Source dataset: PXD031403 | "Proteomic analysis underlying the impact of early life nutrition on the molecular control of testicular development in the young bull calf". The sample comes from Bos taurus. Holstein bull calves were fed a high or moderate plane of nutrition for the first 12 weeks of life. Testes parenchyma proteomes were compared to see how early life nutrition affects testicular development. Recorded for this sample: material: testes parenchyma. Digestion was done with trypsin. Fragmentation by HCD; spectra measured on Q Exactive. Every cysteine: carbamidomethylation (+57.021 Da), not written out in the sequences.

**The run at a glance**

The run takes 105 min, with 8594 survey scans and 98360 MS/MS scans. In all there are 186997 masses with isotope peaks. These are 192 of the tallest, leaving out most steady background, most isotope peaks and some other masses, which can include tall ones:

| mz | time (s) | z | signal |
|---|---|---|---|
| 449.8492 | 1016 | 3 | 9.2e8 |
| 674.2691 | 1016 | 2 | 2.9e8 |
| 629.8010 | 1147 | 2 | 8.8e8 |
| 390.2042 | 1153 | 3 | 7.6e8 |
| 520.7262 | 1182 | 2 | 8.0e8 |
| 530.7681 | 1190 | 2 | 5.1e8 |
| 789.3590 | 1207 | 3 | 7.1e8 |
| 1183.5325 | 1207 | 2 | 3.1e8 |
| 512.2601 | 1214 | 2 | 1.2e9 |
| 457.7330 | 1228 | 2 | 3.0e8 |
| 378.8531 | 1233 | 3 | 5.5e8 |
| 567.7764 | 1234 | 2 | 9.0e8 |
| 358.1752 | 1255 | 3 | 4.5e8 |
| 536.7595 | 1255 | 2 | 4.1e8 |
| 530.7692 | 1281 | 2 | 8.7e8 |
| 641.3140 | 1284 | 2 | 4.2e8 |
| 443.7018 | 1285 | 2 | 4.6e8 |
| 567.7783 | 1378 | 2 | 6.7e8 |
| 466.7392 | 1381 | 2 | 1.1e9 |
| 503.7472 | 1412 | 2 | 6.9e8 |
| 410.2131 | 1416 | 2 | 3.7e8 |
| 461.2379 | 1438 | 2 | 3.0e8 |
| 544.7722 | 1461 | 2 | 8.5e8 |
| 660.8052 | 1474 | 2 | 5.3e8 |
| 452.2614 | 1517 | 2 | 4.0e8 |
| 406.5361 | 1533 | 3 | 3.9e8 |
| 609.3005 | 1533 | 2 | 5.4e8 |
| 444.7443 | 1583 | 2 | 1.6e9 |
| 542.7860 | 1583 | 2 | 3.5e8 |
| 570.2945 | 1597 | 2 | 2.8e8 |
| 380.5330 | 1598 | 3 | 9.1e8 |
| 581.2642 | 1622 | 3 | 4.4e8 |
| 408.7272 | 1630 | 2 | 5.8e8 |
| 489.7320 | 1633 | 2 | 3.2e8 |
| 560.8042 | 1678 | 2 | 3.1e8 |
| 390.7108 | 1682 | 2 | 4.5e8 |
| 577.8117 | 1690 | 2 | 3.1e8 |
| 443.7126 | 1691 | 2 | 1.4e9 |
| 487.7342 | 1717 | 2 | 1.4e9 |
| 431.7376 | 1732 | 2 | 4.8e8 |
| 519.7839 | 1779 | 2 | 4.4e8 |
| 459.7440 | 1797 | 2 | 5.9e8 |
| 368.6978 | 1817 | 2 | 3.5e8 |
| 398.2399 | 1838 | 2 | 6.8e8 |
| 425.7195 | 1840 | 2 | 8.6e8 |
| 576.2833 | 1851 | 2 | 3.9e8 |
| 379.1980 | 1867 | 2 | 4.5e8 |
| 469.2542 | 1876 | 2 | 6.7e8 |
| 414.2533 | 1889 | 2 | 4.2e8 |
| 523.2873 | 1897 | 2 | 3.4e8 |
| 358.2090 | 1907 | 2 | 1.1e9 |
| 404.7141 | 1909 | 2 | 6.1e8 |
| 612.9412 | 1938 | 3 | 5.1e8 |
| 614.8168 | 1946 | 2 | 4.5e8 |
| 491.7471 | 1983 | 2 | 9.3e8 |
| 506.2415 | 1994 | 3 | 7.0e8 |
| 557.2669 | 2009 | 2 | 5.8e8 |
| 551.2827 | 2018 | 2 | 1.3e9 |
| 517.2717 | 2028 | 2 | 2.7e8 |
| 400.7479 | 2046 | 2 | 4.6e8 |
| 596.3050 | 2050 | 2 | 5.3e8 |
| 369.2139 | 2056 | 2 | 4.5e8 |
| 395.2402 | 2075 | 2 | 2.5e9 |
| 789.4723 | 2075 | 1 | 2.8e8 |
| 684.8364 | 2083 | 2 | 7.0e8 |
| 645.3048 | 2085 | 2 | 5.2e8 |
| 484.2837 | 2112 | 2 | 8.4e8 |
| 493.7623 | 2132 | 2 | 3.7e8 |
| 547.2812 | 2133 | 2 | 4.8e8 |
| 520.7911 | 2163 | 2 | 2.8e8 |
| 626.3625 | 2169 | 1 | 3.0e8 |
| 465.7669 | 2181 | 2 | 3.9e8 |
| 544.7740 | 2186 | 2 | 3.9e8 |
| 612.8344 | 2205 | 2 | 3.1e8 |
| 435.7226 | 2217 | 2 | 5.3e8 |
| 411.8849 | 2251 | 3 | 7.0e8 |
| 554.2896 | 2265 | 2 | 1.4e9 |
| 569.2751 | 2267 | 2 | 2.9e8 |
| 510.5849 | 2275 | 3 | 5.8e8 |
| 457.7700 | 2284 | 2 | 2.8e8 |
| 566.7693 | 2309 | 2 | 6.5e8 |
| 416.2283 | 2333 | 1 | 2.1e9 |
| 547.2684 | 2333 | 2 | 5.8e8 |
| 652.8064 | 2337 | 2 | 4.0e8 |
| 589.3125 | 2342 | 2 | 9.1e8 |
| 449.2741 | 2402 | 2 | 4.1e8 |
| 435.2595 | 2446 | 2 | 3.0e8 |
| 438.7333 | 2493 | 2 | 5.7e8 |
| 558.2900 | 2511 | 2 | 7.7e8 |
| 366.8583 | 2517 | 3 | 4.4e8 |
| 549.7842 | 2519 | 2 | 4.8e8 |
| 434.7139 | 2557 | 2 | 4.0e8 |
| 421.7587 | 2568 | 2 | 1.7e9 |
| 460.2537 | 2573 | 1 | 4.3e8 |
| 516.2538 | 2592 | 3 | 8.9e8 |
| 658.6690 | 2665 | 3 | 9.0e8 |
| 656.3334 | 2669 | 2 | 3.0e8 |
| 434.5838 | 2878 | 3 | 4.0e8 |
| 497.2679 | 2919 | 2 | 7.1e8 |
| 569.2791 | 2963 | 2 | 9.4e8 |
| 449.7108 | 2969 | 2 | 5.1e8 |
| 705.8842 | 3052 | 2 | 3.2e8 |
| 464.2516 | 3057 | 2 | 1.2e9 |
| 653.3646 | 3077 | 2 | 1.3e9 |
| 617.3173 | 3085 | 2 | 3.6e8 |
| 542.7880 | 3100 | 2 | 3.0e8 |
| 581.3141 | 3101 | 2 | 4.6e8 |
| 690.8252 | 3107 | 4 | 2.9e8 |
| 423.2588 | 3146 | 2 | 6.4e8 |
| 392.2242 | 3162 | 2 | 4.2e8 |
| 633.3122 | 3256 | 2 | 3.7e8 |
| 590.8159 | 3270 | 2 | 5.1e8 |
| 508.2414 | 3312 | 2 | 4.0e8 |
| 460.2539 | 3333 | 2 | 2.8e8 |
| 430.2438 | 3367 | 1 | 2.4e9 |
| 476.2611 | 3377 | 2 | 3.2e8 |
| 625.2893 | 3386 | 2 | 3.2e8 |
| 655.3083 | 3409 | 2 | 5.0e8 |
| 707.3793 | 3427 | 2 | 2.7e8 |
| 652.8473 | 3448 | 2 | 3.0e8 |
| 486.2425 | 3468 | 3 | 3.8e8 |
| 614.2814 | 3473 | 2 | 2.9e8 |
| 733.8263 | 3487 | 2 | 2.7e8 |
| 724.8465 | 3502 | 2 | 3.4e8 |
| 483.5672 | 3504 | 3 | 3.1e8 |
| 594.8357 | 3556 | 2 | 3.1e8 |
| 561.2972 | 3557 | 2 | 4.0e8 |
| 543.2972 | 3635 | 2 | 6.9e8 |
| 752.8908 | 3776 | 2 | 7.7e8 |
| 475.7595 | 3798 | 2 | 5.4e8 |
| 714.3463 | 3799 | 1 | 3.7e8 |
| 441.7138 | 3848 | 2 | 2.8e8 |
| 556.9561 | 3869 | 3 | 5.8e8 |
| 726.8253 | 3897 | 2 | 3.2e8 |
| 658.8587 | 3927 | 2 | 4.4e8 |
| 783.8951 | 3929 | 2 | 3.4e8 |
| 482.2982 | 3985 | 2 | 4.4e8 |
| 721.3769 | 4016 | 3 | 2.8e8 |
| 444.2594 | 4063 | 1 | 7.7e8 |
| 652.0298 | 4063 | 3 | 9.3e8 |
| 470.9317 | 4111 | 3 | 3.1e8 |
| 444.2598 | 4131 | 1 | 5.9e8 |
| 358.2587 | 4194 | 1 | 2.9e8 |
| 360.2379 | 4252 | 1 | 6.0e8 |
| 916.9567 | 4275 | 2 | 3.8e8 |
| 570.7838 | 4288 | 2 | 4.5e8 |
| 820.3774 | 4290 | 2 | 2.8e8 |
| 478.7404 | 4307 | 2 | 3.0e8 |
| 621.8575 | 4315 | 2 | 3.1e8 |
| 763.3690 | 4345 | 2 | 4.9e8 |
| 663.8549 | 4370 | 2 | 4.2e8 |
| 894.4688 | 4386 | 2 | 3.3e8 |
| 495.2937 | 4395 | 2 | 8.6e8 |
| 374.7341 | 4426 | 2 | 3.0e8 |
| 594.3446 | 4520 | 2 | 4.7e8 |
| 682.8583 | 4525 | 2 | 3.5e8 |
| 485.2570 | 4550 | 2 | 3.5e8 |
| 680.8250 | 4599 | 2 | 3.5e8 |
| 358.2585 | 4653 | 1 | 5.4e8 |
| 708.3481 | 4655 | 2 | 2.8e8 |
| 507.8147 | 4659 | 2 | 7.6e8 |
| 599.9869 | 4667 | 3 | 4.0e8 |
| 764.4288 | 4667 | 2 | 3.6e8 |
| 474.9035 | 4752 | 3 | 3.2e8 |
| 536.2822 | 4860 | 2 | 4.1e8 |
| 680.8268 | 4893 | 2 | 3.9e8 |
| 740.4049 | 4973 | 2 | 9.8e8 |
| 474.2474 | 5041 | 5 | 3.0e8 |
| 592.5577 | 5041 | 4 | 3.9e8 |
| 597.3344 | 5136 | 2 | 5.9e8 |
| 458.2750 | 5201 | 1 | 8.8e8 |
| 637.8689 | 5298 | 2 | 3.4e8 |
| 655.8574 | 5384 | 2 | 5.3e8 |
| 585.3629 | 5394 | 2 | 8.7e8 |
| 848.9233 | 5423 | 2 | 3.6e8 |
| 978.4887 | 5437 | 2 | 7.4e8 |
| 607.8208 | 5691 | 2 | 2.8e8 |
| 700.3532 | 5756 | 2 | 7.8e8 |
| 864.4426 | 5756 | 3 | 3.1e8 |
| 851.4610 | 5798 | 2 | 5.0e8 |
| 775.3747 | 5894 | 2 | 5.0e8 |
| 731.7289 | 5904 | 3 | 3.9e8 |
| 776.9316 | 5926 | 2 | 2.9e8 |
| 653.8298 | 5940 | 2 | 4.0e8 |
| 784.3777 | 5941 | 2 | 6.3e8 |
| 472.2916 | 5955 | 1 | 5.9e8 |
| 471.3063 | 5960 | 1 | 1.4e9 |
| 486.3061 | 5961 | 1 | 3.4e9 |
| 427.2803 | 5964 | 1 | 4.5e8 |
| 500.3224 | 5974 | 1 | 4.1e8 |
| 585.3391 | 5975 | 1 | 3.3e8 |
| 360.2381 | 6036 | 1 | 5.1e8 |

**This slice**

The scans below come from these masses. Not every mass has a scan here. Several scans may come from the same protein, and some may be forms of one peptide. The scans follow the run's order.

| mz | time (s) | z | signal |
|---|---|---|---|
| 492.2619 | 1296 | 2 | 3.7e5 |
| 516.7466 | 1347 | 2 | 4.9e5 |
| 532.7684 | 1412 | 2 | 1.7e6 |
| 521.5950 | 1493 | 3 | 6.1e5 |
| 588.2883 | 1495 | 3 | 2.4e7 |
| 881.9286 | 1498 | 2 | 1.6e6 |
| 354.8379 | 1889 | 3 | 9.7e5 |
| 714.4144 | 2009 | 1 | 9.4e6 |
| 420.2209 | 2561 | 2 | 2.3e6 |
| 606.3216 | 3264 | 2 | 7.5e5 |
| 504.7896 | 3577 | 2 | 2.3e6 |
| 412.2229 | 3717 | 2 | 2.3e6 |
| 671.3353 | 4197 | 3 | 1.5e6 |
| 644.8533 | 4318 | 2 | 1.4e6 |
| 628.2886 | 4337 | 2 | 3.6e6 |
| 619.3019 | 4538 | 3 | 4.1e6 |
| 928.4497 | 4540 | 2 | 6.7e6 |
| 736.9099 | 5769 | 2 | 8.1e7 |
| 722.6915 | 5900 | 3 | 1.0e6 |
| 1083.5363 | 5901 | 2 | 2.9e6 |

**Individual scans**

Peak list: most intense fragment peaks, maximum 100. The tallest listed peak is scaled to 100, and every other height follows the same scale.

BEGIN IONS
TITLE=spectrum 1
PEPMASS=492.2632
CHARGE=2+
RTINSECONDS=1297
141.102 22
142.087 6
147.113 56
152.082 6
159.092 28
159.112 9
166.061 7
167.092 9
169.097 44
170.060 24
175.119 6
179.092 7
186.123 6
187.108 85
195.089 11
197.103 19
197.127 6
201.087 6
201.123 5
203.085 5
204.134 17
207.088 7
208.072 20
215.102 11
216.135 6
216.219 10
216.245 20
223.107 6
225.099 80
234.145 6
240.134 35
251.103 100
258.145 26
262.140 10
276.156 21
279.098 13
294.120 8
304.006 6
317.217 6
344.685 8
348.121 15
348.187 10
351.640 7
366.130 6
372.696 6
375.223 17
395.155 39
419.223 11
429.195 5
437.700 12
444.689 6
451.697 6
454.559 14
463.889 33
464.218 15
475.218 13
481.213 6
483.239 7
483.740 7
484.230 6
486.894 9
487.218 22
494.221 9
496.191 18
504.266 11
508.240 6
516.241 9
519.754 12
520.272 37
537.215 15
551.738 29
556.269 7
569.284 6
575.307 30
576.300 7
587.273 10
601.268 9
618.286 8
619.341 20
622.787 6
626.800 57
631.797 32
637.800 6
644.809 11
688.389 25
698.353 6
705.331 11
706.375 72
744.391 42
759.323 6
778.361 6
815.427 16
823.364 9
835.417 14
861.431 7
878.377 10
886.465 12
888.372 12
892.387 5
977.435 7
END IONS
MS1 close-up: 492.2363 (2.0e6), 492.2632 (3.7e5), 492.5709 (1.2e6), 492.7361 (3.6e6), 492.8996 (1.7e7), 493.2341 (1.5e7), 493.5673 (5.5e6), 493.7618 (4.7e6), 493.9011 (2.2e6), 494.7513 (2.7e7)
Fragment assignments: 141.10 = a2, 147.11 = y1, 169.10 = b2, 240.13 = b3, 372.70 = y7²⁺, 576.30 = y5, 744.39 = y7, 815.43 = y8, 886.47 = y9
Leading candidate: PAAPAAQETK, 0.50
Protein: Brain acid soluble protein 1 (BASP1, P80724), if the peptide is right

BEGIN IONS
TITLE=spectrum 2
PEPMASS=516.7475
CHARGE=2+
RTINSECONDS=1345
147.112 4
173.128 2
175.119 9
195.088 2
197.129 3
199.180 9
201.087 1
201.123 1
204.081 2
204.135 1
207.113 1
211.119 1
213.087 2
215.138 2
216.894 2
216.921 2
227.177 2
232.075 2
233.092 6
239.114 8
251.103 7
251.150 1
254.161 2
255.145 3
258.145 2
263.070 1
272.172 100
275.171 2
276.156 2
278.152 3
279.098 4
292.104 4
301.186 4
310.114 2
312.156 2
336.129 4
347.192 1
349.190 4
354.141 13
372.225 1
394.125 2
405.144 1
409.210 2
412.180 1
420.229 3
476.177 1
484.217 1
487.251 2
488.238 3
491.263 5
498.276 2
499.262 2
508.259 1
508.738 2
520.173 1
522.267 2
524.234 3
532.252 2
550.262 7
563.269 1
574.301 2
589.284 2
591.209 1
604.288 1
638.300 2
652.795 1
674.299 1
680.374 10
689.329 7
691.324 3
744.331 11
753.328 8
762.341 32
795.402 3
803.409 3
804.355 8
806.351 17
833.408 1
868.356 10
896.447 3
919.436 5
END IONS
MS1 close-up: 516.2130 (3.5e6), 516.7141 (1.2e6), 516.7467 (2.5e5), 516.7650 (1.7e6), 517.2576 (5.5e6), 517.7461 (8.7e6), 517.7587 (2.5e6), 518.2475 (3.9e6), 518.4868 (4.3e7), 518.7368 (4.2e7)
Fragment assignments: 147.11 = y1, 204.14 = y2, 213.09 = b2-H2O, 301.19 = y3, 372.23 = y4, 487.25 = y5
Leading candidate: ETDSLDAPGK, 0.90
Protein: Retinoic acid induced 1 (RAI1, E1B9X1)
Apparently also in the isolation window: YDDM(ox)AAAMK [z=2] - 278.15 = y2, 279.10 = b2, 349.19 = y3, 394.13 = b3, 420.23 = y4, 491.26 = y5, 638.30 = y6, 753.33 = y7, 868.36 = y8

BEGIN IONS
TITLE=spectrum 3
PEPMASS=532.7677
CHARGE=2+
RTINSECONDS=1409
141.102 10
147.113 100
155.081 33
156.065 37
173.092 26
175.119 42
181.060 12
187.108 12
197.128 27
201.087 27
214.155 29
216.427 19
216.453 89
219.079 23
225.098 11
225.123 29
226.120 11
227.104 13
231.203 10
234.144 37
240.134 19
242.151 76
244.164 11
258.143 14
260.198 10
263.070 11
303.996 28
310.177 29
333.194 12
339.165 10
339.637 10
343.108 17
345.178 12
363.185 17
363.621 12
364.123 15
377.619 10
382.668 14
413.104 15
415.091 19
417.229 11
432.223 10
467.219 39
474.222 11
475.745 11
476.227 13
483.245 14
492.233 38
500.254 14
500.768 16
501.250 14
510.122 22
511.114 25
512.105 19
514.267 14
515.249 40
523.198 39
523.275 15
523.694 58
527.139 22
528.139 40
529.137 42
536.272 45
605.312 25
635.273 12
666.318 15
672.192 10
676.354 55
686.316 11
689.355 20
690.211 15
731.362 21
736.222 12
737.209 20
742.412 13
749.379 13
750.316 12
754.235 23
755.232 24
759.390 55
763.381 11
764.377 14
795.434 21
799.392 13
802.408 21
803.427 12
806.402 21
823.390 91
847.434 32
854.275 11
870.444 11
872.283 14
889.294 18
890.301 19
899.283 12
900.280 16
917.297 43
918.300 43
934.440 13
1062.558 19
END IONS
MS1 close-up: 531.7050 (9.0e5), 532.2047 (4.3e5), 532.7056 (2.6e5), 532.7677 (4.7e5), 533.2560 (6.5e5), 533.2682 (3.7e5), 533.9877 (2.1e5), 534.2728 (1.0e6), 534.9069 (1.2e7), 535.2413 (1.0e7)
Fragment assignments: 147.11 = y1, 214.16 = a2, 225.12 = b2-NH3, 234.14 = y2, 242.15 = b2, 345.18 = y3-H2O, 363.19 = y3, 467.22 = y8-H2O²⁺, 474.22 = y4-H2O, 476.23 = y8²⁺, 492.23 = y4, 500.77 = precursor-CH4SO²⁺, 605.31 = y5, 676.35 = y6, 759.39 = y7-CH4SO, 823.39 = y7
Leading candidate: LQM(ox)AIEESK, 0.99
Protein: Epsin 1 (EPN1, Q2TBG2)

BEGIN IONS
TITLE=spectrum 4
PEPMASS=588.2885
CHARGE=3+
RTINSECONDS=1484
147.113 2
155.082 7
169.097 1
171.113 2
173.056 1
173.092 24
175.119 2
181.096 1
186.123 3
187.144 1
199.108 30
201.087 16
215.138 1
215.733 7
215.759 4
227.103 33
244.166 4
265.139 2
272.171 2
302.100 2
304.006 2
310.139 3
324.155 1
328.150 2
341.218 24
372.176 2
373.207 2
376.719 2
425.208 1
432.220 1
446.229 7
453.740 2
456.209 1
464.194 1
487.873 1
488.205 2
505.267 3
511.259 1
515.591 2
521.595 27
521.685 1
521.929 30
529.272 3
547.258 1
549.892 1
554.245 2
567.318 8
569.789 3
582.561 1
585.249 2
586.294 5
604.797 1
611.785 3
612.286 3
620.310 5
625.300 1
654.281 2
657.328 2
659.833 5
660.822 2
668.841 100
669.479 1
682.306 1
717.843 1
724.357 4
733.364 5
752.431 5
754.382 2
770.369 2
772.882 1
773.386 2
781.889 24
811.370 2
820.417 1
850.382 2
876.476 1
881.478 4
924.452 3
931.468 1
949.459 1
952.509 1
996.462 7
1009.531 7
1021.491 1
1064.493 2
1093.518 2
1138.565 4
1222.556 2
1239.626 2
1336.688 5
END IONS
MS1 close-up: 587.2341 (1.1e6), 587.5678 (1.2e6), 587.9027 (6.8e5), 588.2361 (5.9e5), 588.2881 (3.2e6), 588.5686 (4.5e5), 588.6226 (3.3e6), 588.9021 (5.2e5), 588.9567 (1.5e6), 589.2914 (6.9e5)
Fragment assignments: 147.11 = y1, 171.11 = y3²⁺, 173.09 = a2, 181.10 = internal PT-H2O, 186.12 = internal GK, 199.11 = internal PT, 201.09 = b2, 227.10 = internal EP, 244.17 = y2, 310.14 = internal EPT-H2O, 324.16 = internal PEP, 328.15 = internal EPT, 341.22 = y3, 376.72 = y7²⁺, 456.21 = internal PTEGA, 505.27 = y10²⁺, 521.60 = y15³⁺, 521.93 = y15³⁺ isotope, 554.25 = internal PEPTE, 567.32 = y5, 569.79 = y11²⁺, 585.25 = internal PTEGAE, 620.31 = y12²⁺, 659.83 = y13-H2O²⁺, 668.84 = y13²⁺, 724.36 = y14-H2O²⁺, 733.36 = y14²⁺, 752.43 = y7, 772.88 = y15-H2O²⁺, 773.39 = y15-H2O²⁺ isotope, 781.89 = y15²⁺, 881.48 = y8, 952.51 = y9, 1009.53 = y10, 1138.57 = y11, 1239.63 = y12, 1336.69 = y13
Leading candidate: AEPEPTEGAEGKPEPPK, 0.99
Protein: Brain acid soluble protein 1 (BASP1, P80724)

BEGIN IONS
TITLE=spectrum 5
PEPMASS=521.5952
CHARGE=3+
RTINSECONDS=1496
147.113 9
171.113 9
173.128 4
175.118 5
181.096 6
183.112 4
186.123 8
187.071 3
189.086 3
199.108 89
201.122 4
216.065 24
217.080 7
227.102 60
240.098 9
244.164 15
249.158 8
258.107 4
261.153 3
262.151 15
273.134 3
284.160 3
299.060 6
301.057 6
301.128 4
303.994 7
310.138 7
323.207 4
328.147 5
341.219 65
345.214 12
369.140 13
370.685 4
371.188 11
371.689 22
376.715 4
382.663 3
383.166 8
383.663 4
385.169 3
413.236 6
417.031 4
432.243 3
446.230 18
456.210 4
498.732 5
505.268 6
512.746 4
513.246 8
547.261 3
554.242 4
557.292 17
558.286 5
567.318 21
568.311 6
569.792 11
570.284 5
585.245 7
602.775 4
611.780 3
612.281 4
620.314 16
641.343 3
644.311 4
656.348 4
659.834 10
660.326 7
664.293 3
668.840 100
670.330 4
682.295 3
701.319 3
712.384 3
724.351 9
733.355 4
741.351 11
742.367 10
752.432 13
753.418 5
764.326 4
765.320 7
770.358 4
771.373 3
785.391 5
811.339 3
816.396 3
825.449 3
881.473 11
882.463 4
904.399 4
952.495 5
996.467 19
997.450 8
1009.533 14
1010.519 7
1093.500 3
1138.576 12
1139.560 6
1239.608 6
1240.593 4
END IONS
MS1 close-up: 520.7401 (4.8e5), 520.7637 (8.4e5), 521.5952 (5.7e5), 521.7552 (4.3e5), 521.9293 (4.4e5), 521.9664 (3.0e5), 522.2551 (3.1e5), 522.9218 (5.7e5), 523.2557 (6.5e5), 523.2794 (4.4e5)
Against scan 4, this peptide measures about 200.08 Da lighter. The peaks in common include scan 4's y10, y10²⁺, y11, y11²⁺, y12, y12²⁺, y13²⁺ and y14²⁺.
Fragment assignments: 147.11 = y1, 171.11 = y3²⁺, 186.12 = internal GK, 187.07 = internal EG, 199.11 = a2, 227.10 = b2, 240.10 = internal EGA-H2O, 244.16 = y2, 258.11 = internal EGA, 284.16 = y5²⁺, 310.14 = internal EPT-H2O, 323.21 = y3-H2O, 328.15 = internal EPT, 341.22 = y3, 376.72 = y7²⁺, 385.17 = internal PTEG, 432.24 = y8-H2O²⁺, 446.23 = y13³⁺, 456.21 = internal PTEGA, 498.73 = b10²⁺, 505.27 = y10²⁺, 547.26 = b11²⁺, 554.24 = b5, 567.32 = y5, 569.79 = y11²⁺, 602.78 = b12-H2O²⁺, 611.78 = b12²⁺, 612.28 = b12²⁺ isotope, 620.31 = y12²⁺, 659.83 = y13-H2O²⁺, 660.33 = y13-NH3²⁺, 664.29 = b7-H2O, 668.84 = y13²⁺, 682.30 = b7, 724.35 = y14-H2O²⁺, 733.36 = y14²⁺, 752.43 = y7, 811.34 = b8, 881.47 = y8, 952.50 = y9, 996.47 = b10, 1009.53 = y10, 1093.50 = b11, 1138.58 = y11, 1239.61 = y12
Leading candidate: PEPTEGAEGKPEPPK, 0.99
Protein: Brain acid soluble protein 1 (BASP1, P80724)

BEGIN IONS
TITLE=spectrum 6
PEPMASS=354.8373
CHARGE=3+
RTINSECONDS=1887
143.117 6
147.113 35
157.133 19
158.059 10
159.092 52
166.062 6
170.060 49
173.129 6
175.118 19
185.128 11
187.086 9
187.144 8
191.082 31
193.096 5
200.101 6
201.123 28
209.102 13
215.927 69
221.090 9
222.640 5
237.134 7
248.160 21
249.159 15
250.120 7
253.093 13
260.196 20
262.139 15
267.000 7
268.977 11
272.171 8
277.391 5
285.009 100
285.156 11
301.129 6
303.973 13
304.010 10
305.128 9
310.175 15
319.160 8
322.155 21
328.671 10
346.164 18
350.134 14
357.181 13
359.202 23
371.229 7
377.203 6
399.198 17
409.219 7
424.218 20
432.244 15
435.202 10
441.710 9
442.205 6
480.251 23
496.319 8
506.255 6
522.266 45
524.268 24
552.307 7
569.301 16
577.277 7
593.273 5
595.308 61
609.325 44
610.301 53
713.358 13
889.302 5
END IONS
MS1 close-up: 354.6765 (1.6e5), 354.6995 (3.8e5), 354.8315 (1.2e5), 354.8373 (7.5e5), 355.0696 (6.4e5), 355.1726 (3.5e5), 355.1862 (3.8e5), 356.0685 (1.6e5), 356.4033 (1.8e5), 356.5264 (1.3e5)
Fragment assignments: 147.11 = y1, 159.09 = Imm-W, 200.10 = y3²⁺, 262.14 = y2, 285.16 = y5²⁺, 322.16 = a2, 328.67 = y6²⁺, 357.18 = y7²⁺, 399.20 = y3, 441.71 = y8-NH3²⁺, 569.30 = y5, 713.36 = y7
Leading candidate: YWGSGLHDK, 0.99
Protein: Serine/threonine-protein kinase VRK1 (VRK1, Q32PI1)

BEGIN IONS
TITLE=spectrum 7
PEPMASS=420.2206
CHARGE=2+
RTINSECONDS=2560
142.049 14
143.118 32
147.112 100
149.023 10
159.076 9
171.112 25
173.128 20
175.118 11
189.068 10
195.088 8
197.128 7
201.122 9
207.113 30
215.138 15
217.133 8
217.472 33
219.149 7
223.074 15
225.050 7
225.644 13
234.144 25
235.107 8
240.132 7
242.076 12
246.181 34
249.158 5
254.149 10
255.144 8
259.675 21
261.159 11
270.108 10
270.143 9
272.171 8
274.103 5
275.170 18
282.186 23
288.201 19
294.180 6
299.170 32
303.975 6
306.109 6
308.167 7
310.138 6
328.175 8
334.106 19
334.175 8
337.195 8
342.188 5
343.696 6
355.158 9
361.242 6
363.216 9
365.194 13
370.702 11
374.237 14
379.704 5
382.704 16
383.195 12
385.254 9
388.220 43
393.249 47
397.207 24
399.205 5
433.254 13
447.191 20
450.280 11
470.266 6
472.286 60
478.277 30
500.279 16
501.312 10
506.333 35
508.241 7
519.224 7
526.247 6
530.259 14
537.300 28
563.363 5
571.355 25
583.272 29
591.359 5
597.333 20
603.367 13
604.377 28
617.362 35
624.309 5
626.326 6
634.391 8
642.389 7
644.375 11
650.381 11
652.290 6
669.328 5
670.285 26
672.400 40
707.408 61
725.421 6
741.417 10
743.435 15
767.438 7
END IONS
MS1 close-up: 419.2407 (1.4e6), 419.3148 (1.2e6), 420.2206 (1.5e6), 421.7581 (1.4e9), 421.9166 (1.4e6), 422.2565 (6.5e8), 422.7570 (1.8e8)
Fragment assignments: 147.11 = y1, 159.08 = a2, 270.11 = b3-CH4SO, 294.18 = y2, 306.11 = a3, 334.11 = b3, 382.70 = y6-H2O²⁺, 383.20 = y6-NH3²⁺, 388.22 = precursor-CH4SO²⁺, 393.25 = y3, 447.19 = b4, 506.33 = y4
Leading candidate: GEM(ox)LVFK, 0.85
Protein: a variant or close relative of Matrix metalloproteinase-14 (MMP14, Q9GLE4)

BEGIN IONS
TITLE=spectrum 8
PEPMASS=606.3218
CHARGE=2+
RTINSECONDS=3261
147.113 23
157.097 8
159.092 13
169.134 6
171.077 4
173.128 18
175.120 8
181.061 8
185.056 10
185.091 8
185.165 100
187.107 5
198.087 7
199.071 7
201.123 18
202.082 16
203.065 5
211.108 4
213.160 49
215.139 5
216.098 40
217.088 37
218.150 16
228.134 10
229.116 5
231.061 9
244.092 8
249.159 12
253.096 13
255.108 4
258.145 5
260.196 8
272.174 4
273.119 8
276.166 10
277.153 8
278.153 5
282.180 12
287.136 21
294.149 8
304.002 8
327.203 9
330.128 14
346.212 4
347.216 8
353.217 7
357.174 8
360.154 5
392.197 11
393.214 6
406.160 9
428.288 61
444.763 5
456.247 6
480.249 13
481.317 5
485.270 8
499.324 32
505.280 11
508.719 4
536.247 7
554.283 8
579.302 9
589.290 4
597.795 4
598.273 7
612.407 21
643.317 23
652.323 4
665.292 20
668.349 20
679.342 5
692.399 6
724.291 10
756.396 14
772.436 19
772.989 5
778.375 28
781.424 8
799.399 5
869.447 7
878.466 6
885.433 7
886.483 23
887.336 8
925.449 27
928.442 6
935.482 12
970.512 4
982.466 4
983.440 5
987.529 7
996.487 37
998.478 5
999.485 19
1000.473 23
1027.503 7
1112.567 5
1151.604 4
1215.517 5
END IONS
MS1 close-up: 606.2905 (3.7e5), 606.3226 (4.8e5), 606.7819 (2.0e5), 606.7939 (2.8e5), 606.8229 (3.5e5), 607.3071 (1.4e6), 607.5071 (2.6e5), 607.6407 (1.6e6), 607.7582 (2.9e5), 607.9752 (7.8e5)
Fragment assignments: 147.11 = y1, 185.17 = a2, 213.16 = b2, 294.15 = y2, 327.20 = b3, 357.17 = internal LNE, 393.21 = y3, 456.25 = b4, 480.25 = y4, 643.32 = y5, 692.40 = y6-CH4SO, 756.40 = y6, 885.43 = y7, 935.48 = y8-CH4SO, 999.49 = y8, 1112.57 = y9
Leading candidate: VLNELYSVM(ox)K, 0.99
Protein: SLIT-ROBO Rho GTPase-activating protein 2 (SRGAP2, A0A3Q1LMM5)

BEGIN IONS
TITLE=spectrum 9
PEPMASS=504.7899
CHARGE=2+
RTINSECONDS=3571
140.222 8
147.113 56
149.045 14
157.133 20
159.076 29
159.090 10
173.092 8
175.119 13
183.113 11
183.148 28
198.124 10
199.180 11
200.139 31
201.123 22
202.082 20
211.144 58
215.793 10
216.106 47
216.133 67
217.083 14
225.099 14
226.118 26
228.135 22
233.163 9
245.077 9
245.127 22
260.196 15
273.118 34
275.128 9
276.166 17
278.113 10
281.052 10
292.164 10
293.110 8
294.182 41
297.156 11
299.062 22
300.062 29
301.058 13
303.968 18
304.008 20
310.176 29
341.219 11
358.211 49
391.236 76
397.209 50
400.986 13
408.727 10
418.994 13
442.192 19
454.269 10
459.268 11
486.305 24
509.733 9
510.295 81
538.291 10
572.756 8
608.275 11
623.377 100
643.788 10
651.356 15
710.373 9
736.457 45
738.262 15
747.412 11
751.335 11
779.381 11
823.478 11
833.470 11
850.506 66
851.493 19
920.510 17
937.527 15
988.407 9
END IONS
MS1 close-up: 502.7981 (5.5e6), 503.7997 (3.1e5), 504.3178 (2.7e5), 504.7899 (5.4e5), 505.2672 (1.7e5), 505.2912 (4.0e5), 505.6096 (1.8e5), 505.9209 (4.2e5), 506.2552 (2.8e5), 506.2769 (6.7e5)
Fragment assignments: 147.11 = y1, 159.08 = b2, 245.13 = a3, 273.12 = b3, 292.16 = y2-H2O, 310.18 = y2, 341.22 = internal NLL, 397.21 = y3, 510.30 = y4, 623.38 = y5, 736.46 = y6, 833.47 = y7-NH3, 850.51 = y7, 920.51 = y8-NH3, 937.53 = y8
Leading candidate: ASNLLLSYK, 0.99
Protein: Serine/threonine-protein kinase VRK1 (VRK1, Q32PI1)

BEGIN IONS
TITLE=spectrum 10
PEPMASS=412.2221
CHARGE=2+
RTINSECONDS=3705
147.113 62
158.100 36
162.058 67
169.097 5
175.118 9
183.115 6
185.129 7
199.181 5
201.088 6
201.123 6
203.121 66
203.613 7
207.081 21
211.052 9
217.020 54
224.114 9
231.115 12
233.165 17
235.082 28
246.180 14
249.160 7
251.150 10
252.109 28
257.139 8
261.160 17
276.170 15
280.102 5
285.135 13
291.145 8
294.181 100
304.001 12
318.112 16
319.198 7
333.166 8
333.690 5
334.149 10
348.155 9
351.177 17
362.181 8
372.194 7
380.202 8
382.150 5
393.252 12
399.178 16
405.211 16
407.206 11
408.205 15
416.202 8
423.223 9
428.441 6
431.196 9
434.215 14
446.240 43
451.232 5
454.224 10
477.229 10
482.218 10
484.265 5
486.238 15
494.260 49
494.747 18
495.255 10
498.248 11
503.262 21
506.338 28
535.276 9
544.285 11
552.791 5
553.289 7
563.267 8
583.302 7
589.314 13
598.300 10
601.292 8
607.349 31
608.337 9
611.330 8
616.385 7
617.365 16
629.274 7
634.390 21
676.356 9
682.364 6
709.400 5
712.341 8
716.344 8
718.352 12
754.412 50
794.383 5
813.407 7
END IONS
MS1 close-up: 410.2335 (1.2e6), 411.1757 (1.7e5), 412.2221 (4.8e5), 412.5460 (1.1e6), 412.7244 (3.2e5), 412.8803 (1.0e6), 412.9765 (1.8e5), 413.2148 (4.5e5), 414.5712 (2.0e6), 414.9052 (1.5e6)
Relative to scan 7, this peptide measures about 16.00 Da lighter. The peaks in common include that scan's y1, y2, y3 and y4. Shifted by that mass: that scan's b3 to 318.11, b4 to 431.20.
Fragment assignments: 147.11 = y1, 276.17 = y2-H2O, 294.18 = y2, 318.11 = b3, 393.25 = y3, 431.20 = b4, 506.34 = y4
Leading candidate: GEMLVFK, 0.95
Protein: a variant or close relative of Matrix metalloproteinase-14 (MMP14, Q9GLE4)
Apparently also in the isolation window: MVNHFIAEFK [z=3] - 231.12 = b2, 423.22 = y3, 482.22 = b4, 494.26 = y4, 607.35 = y5, 754.41 = y6, 813.41 = b7

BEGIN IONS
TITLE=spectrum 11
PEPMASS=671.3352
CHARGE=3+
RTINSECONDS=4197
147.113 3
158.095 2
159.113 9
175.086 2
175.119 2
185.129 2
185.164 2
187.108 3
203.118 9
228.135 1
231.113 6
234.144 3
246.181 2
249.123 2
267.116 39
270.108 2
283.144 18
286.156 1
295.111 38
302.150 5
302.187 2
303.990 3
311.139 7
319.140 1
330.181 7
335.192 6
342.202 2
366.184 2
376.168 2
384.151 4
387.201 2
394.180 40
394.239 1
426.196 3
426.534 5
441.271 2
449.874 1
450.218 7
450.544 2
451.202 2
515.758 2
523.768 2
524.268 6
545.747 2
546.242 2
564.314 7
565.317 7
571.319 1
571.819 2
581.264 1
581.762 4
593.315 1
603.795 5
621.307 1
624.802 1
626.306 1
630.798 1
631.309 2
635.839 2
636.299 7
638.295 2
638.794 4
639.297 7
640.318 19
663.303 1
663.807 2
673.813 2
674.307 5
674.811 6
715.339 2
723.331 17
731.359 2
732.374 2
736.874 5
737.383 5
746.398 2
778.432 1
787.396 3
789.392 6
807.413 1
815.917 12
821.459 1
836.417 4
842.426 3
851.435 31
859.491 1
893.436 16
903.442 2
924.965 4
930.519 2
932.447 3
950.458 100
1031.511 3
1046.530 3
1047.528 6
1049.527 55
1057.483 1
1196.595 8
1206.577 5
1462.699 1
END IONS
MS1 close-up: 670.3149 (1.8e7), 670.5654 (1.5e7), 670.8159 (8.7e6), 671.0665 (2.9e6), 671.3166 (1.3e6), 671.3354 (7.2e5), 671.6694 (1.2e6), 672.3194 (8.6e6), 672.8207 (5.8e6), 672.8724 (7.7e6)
Fragment assignments: 175.12 = y1, 283.14 = a2, 311.14 = b2, 571.32 = y10²⁺, 571.82 = y10²⁺ isotope, 635.84 = y11²⁺, 736.87 = y13²⁺, 787.40 = y14²⁺, 815.92 = y15²⁺, 842.43 = y16-H2O²⁺, 851.44 = y16²⁺, 924.97 = y17²⁺
Leading candidate: YFAGTMAEETAPAVLERR, 0.90
Protein: Regucalcin (RGN, Q9TTJ5)
Apparently also in the isolation window: M(ox)FVGGLSWDTSK [z=2] - 147.11 = y1, 234.14 = y2, 295.11 = b2, 335.19 = y3, 394.18 = b3, 450.22 = y4, 451.20 = b4, 621.31 = b6, 636.30 = y5, 723.33 = y6, 836.42 = y7, 893.44 = y8, 950.46 = y9, 1049.53 = y10, 1196.60 = y11

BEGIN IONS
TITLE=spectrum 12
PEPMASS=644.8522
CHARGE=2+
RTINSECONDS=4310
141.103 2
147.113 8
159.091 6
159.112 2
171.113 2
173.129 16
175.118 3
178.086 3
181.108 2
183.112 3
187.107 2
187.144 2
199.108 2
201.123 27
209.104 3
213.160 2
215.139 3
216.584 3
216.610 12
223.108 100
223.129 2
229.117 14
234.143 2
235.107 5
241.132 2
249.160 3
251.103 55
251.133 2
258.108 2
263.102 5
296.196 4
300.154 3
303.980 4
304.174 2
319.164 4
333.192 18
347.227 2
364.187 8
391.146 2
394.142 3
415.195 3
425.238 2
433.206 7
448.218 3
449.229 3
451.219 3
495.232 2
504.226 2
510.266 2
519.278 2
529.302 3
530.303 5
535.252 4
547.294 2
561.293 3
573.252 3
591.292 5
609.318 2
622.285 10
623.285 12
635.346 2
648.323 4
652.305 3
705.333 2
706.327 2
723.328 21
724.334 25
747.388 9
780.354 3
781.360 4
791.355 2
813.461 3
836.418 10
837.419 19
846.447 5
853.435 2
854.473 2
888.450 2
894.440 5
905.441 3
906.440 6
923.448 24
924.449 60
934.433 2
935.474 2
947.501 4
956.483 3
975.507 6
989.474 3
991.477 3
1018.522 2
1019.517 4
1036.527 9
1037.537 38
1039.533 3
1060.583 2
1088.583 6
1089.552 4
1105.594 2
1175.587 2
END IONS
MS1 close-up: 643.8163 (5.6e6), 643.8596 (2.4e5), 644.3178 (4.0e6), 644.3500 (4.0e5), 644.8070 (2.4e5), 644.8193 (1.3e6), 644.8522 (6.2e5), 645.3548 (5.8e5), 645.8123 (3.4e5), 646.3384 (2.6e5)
Fragment assignments: 147.11 = y1, 201.12 = a2, 229.12 = b2, 347.23 = y3, 425.24 = b4-H2O, 519.28 = y5, 648.32 = y6, 747.39 = y7, 846.45 = y8, 924.45 = b9-H2O, 947.50 = y9, 1060.58 = y10
Leading candidate: LDLTVVEN(deam)GSLK, 0.95
Protein: Serine/threonine-protein kinase VRK1 (VRK1, Q32PI1)

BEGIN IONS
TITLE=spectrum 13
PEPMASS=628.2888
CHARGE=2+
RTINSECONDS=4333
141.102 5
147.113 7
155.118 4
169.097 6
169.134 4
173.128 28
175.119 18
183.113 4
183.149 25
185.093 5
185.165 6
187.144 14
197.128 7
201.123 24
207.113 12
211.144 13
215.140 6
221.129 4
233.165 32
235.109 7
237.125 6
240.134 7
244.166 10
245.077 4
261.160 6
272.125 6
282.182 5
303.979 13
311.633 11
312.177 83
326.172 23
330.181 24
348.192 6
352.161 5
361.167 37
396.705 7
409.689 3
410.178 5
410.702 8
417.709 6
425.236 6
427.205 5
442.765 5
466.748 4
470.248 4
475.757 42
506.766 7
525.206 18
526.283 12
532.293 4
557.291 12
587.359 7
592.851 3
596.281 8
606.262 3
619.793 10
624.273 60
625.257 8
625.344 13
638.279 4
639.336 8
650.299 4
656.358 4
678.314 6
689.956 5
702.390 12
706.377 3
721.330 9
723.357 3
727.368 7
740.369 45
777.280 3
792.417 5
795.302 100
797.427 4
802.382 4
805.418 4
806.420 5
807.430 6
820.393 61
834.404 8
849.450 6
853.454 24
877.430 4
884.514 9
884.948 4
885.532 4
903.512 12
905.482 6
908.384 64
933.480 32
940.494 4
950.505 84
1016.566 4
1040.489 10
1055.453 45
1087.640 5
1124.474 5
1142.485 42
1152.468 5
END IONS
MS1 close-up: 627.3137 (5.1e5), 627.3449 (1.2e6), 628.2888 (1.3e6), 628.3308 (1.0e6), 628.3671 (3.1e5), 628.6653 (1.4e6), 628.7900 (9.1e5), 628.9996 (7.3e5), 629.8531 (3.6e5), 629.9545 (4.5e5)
Fragment assignments: 173.13 = a2, 175.12 = y1, 183.11 = b2-H2O, 201.12 = b2, 312.18 = y2, 330.18 = b3-H2O, 348.19 = b3, 650.30 = b6, 908.38 = y7, 1055.45 = y8, 1124.47 = y9-H2O, 1142.49 = y9
Leading candidate: ISFMGNYMHR, 0.99
Protein: Peptidoglycan recognition protein 1 (PGLYRP1, Q8SPP7)

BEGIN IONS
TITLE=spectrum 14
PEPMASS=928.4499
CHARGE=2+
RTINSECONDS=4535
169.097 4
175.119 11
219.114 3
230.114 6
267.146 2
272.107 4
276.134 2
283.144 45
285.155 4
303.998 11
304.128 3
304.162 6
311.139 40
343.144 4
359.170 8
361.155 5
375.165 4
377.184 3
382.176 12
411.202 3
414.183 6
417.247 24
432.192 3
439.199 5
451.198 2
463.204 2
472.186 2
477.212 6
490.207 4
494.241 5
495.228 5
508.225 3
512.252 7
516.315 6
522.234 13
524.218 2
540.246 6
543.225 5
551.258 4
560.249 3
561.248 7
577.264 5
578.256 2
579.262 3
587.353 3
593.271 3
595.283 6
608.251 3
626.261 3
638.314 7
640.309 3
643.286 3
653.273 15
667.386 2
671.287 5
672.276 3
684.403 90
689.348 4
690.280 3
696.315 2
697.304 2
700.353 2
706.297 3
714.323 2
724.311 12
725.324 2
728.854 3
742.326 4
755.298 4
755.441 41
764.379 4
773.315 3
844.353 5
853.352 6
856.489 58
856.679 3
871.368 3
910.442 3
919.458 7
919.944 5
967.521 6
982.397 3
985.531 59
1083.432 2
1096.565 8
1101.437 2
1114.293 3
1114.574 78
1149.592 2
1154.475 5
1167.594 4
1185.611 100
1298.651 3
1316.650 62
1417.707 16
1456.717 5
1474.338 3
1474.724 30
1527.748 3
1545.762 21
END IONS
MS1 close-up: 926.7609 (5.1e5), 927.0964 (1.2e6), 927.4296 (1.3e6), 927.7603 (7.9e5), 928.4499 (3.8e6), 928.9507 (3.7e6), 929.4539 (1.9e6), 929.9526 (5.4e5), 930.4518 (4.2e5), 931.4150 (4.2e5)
Fragment assignments: 169.10 = internal AP, 175.12 = y1, 219.11 = internal FA, 230.11 = internal AGT, 276.13 = internal FAG, 283.14 = a2, 304.16 = y2, 311.14 = b2, 361.16 = internal AGTM, 377.18 = internal FAGT, 382.18 = b3, 411.20 = a4, 417.25 = y3, 439.20 = b4, 512.25 = a5, 516.32 = y4, 522.23 = b5-H2O, 540.25 = b5, 587.35 = y5, 653.27 = b6-H2O, 671.29 = b6, 684.40 = y6, 700.35 = y13-H2O²⁺, 714.32 = a7, 724.31 = b7-H2O, 728.85 = y14-H2O²⁺, 742.33 = b7, 755.44 = y7, 764.38 = y15-H2O²⁺, 853.35 = b8-H2O, 856.49 = y8, 871.37 = b8, 919.94 = precursor-NH3²⁺, 967.52 = y9-H2O, 982.40 = b9-H2O, 985.53 = y9, 1096.57 = y10-H2O, 1114.57 = y10, 1154.48 = b11-H2O, 1167.59 = y11-H2O, 1185.61 = y11, 1298.65 = y12-H2O, 1316.65 = y12, 1417.71 = y13, 1456.72 = y14-H2O, 1474.72 = y14, 1527.75 = y15-H2O, 1545.76 = y15
Leading candidate: YFAGTMAEETAPAVLER, 0.99
Protein: Regucalcin (RGN, Q9TTJ5)

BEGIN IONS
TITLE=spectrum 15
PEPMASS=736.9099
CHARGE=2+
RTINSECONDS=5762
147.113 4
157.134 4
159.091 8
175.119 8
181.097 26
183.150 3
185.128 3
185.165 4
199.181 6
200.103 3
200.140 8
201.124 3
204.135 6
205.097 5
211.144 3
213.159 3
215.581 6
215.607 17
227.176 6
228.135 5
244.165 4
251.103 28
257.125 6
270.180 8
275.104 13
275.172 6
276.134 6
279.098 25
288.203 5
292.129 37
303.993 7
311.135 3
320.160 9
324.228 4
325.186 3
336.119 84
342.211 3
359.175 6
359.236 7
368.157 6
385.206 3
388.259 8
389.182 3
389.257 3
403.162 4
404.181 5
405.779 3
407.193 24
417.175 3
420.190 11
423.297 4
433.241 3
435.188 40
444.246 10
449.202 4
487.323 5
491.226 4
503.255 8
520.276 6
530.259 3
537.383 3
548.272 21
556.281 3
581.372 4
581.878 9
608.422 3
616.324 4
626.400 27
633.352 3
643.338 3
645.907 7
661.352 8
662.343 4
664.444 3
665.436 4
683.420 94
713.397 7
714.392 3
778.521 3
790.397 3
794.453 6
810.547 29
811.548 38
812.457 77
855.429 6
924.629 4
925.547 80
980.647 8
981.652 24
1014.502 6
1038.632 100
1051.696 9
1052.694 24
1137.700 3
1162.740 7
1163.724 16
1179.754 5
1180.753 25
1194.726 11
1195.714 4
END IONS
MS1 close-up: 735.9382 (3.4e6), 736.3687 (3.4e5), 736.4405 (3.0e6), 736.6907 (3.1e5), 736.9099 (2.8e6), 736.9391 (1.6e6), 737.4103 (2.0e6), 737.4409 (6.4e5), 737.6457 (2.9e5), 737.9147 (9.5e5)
Fragment assignments: 157.13 = internal LA-CO, 175.12 = y1, 185.13 = internal LA, 185.17 = internal VL-CO, 199.18 = internal LL-CO, 213.16 = internal VL, 227.18 = internal LL, 251.10 = a2, 270.18 = internal GVL, 279.10 = b2, 288.20 = y2, 320.16 = internal YGV, 325.19 = internal GPGL, 336.12 = b3, 342.21 = y7²⁺, 359.24 = y3, 407.19 = a4, 417.18 = b4-H2O, 435.19 = b4, 520.28 = a5, 530.26 = b5-H2O, 548.27 = b5, 626.40 = y6, 661.35 = b6, 683.42 = y7, 790.40 = b7, 794.45 = y8-H2O, 812.46 = y8, 925.55 = y9, 1038.63 = y10, 1137.70 = y11, 1194.73 = y12
Leading candidate: DYGVLLEGPGLALR, 0.99
Protein: Thioredoxin-dependent peroxide reductase, mitochondrial (PRDX3, P35705)
Apparently also in the isolation window: YQQAGLPLIVLAGK [z=2] - 147.11 = y1, 204.14 = y2, 275.17 = y3, 292.13 = b2, 420.19 = b3, 487.32 = y5, 491.23 = b4, 810.55 = y8, 980.65 = y10, 1179.75 = y12

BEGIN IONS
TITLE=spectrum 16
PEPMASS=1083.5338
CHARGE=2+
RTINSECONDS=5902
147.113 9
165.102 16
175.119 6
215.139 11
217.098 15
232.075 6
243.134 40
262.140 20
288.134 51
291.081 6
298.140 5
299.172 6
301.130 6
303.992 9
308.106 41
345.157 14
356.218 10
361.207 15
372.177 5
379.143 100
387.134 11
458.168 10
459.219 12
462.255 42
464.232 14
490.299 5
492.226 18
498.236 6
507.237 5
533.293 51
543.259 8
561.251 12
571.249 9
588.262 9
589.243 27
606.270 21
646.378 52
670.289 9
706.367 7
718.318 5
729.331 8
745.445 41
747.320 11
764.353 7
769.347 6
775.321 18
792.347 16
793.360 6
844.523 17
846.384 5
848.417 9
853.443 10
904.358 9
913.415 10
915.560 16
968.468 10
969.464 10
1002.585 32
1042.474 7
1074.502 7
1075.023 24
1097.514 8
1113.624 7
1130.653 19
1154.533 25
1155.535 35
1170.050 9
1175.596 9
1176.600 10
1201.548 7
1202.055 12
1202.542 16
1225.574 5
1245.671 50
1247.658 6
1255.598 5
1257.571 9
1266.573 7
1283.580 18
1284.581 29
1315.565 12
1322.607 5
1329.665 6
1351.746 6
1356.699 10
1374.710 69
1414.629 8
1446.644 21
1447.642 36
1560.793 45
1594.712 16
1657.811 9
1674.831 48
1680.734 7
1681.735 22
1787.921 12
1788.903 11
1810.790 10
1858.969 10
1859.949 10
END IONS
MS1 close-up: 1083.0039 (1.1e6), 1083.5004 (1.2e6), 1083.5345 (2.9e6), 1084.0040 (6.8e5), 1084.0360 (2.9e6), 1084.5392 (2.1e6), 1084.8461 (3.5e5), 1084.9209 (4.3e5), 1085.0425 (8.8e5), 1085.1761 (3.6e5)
Fragment assignments: 147.11 = y1, 232.08 = internal CA, 262.14 = y2, 299.17 = internal ALN, 301.13 = internal NW, 308.11 = b2, 345.16 = internal CAL, 361.21 = y3, 379.14 = b3, 462.26 = y4, 464.23 = a4, 492.23 = b4, 533.29 = y5, 543.26 = internal LNWE, 588.26 = b5-H2O, 589.24 = b5-NH3, 606.27 = b5, 646.38 = y6, 745.45 = y7, 764.35 = a6, 775.32 = b6-NH3, 792.35 = b6, 844.52 = y8, 904.36 = b7-NH3, 915.56 = y9, 1002.59 = y10, 1075.02 = precursor-NH3²⁺, 1113.62 = y11-NH3, 1130.65 = y11, 1245.67 = y12, 1356.70 = y13-H2O, 1374.71 = y13, 1560.79 = y14, 1657.81 = y15-NH3, 1674.83 = y15, 1787.92 = y16, 1858.97 = y17
Leading candidate: FCALNWEDQSAVVLATVDK, 0.99
Protein: Regucalcin (RGN, Q9TTJ5)

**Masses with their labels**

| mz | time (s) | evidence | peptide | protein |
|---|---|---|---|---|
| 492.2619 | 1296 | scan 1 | PAAPAAQETK (only a guess) | BASP1, if the peptide is right |
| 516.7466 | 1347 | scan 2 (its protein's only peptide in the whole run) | ETDSLDAPGK | RAI1 (rests on one peptide) |
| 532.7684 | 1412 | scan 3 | LQM(ox)AIEESK | EPN1 |
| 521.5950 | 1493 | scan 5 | PEPTEGAEGKPEPPK | BASP1 |
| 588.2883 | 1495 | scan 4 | AEPEPTEGAEGKPEPPK | BASP1 |
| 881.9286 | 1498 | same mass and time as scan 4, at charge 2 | AEPEPTEGAEGKPEPPK | BASP1 |
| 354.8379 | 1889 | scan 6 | YWGSGLHDK | VRK1 |
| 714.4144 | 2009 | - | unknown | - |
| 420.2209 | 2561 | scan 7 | GEM(ox)LVFK | a variant or close relative of MMP14 |
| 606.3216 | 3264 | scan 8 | VLNELYSVM(ox)K | SRGAP2 |
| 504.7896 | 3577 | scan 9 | ASNLLLSYK | VRK1 |
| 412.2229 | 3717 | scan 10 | GEMLVFK | a variant or close relative of MMP14 |
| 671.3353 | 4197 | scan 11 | YFAGTMAEETAPAVLERR | RGN |
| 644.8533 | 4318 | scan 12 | LDLTVVEN(deam)GSLK | VRK1 |
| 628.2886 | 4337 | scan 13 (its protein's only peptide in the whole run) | ISFMGNYMHR | PGLYRP1 (rests on one peptide) |
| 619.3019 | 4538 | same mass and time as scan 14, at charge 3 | YFAGTMAEETAPAVLER | RGN |
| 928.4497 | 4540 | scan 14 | YFAGTMAEETAPAVLER | RGN |
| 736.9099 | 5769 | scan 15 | DYGVLLEGPGLALR | PRDX3 |
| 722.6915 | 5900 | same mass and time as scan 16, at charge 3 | FCALNWEDQSAVVLATVDK | RGN |
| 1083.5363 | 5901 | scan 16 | FCALNWEDQSAVVLATVDK | RGN |

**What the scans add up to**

- Scans 4 and 5: 2 peptides of Brain acid soluble protein 1 (BASP1, P80724). These scans cover residues 88-104 of its 227 residues. Scan 1 may belong here too.
- Scans 6, 9 and 12: 3 peptides of Serine/threonine-protein kinase VRK1 (VRK1, Q32PI1). These scans cover residues 113-121, 180-188 and 339-350 of its 396 residues.
- Scans 11, 14 and 16: 3 peptides of Regucalcin (RGN, Q9TTJ5). These scans cover residues 77-95 and 113-130 of its 299 residues.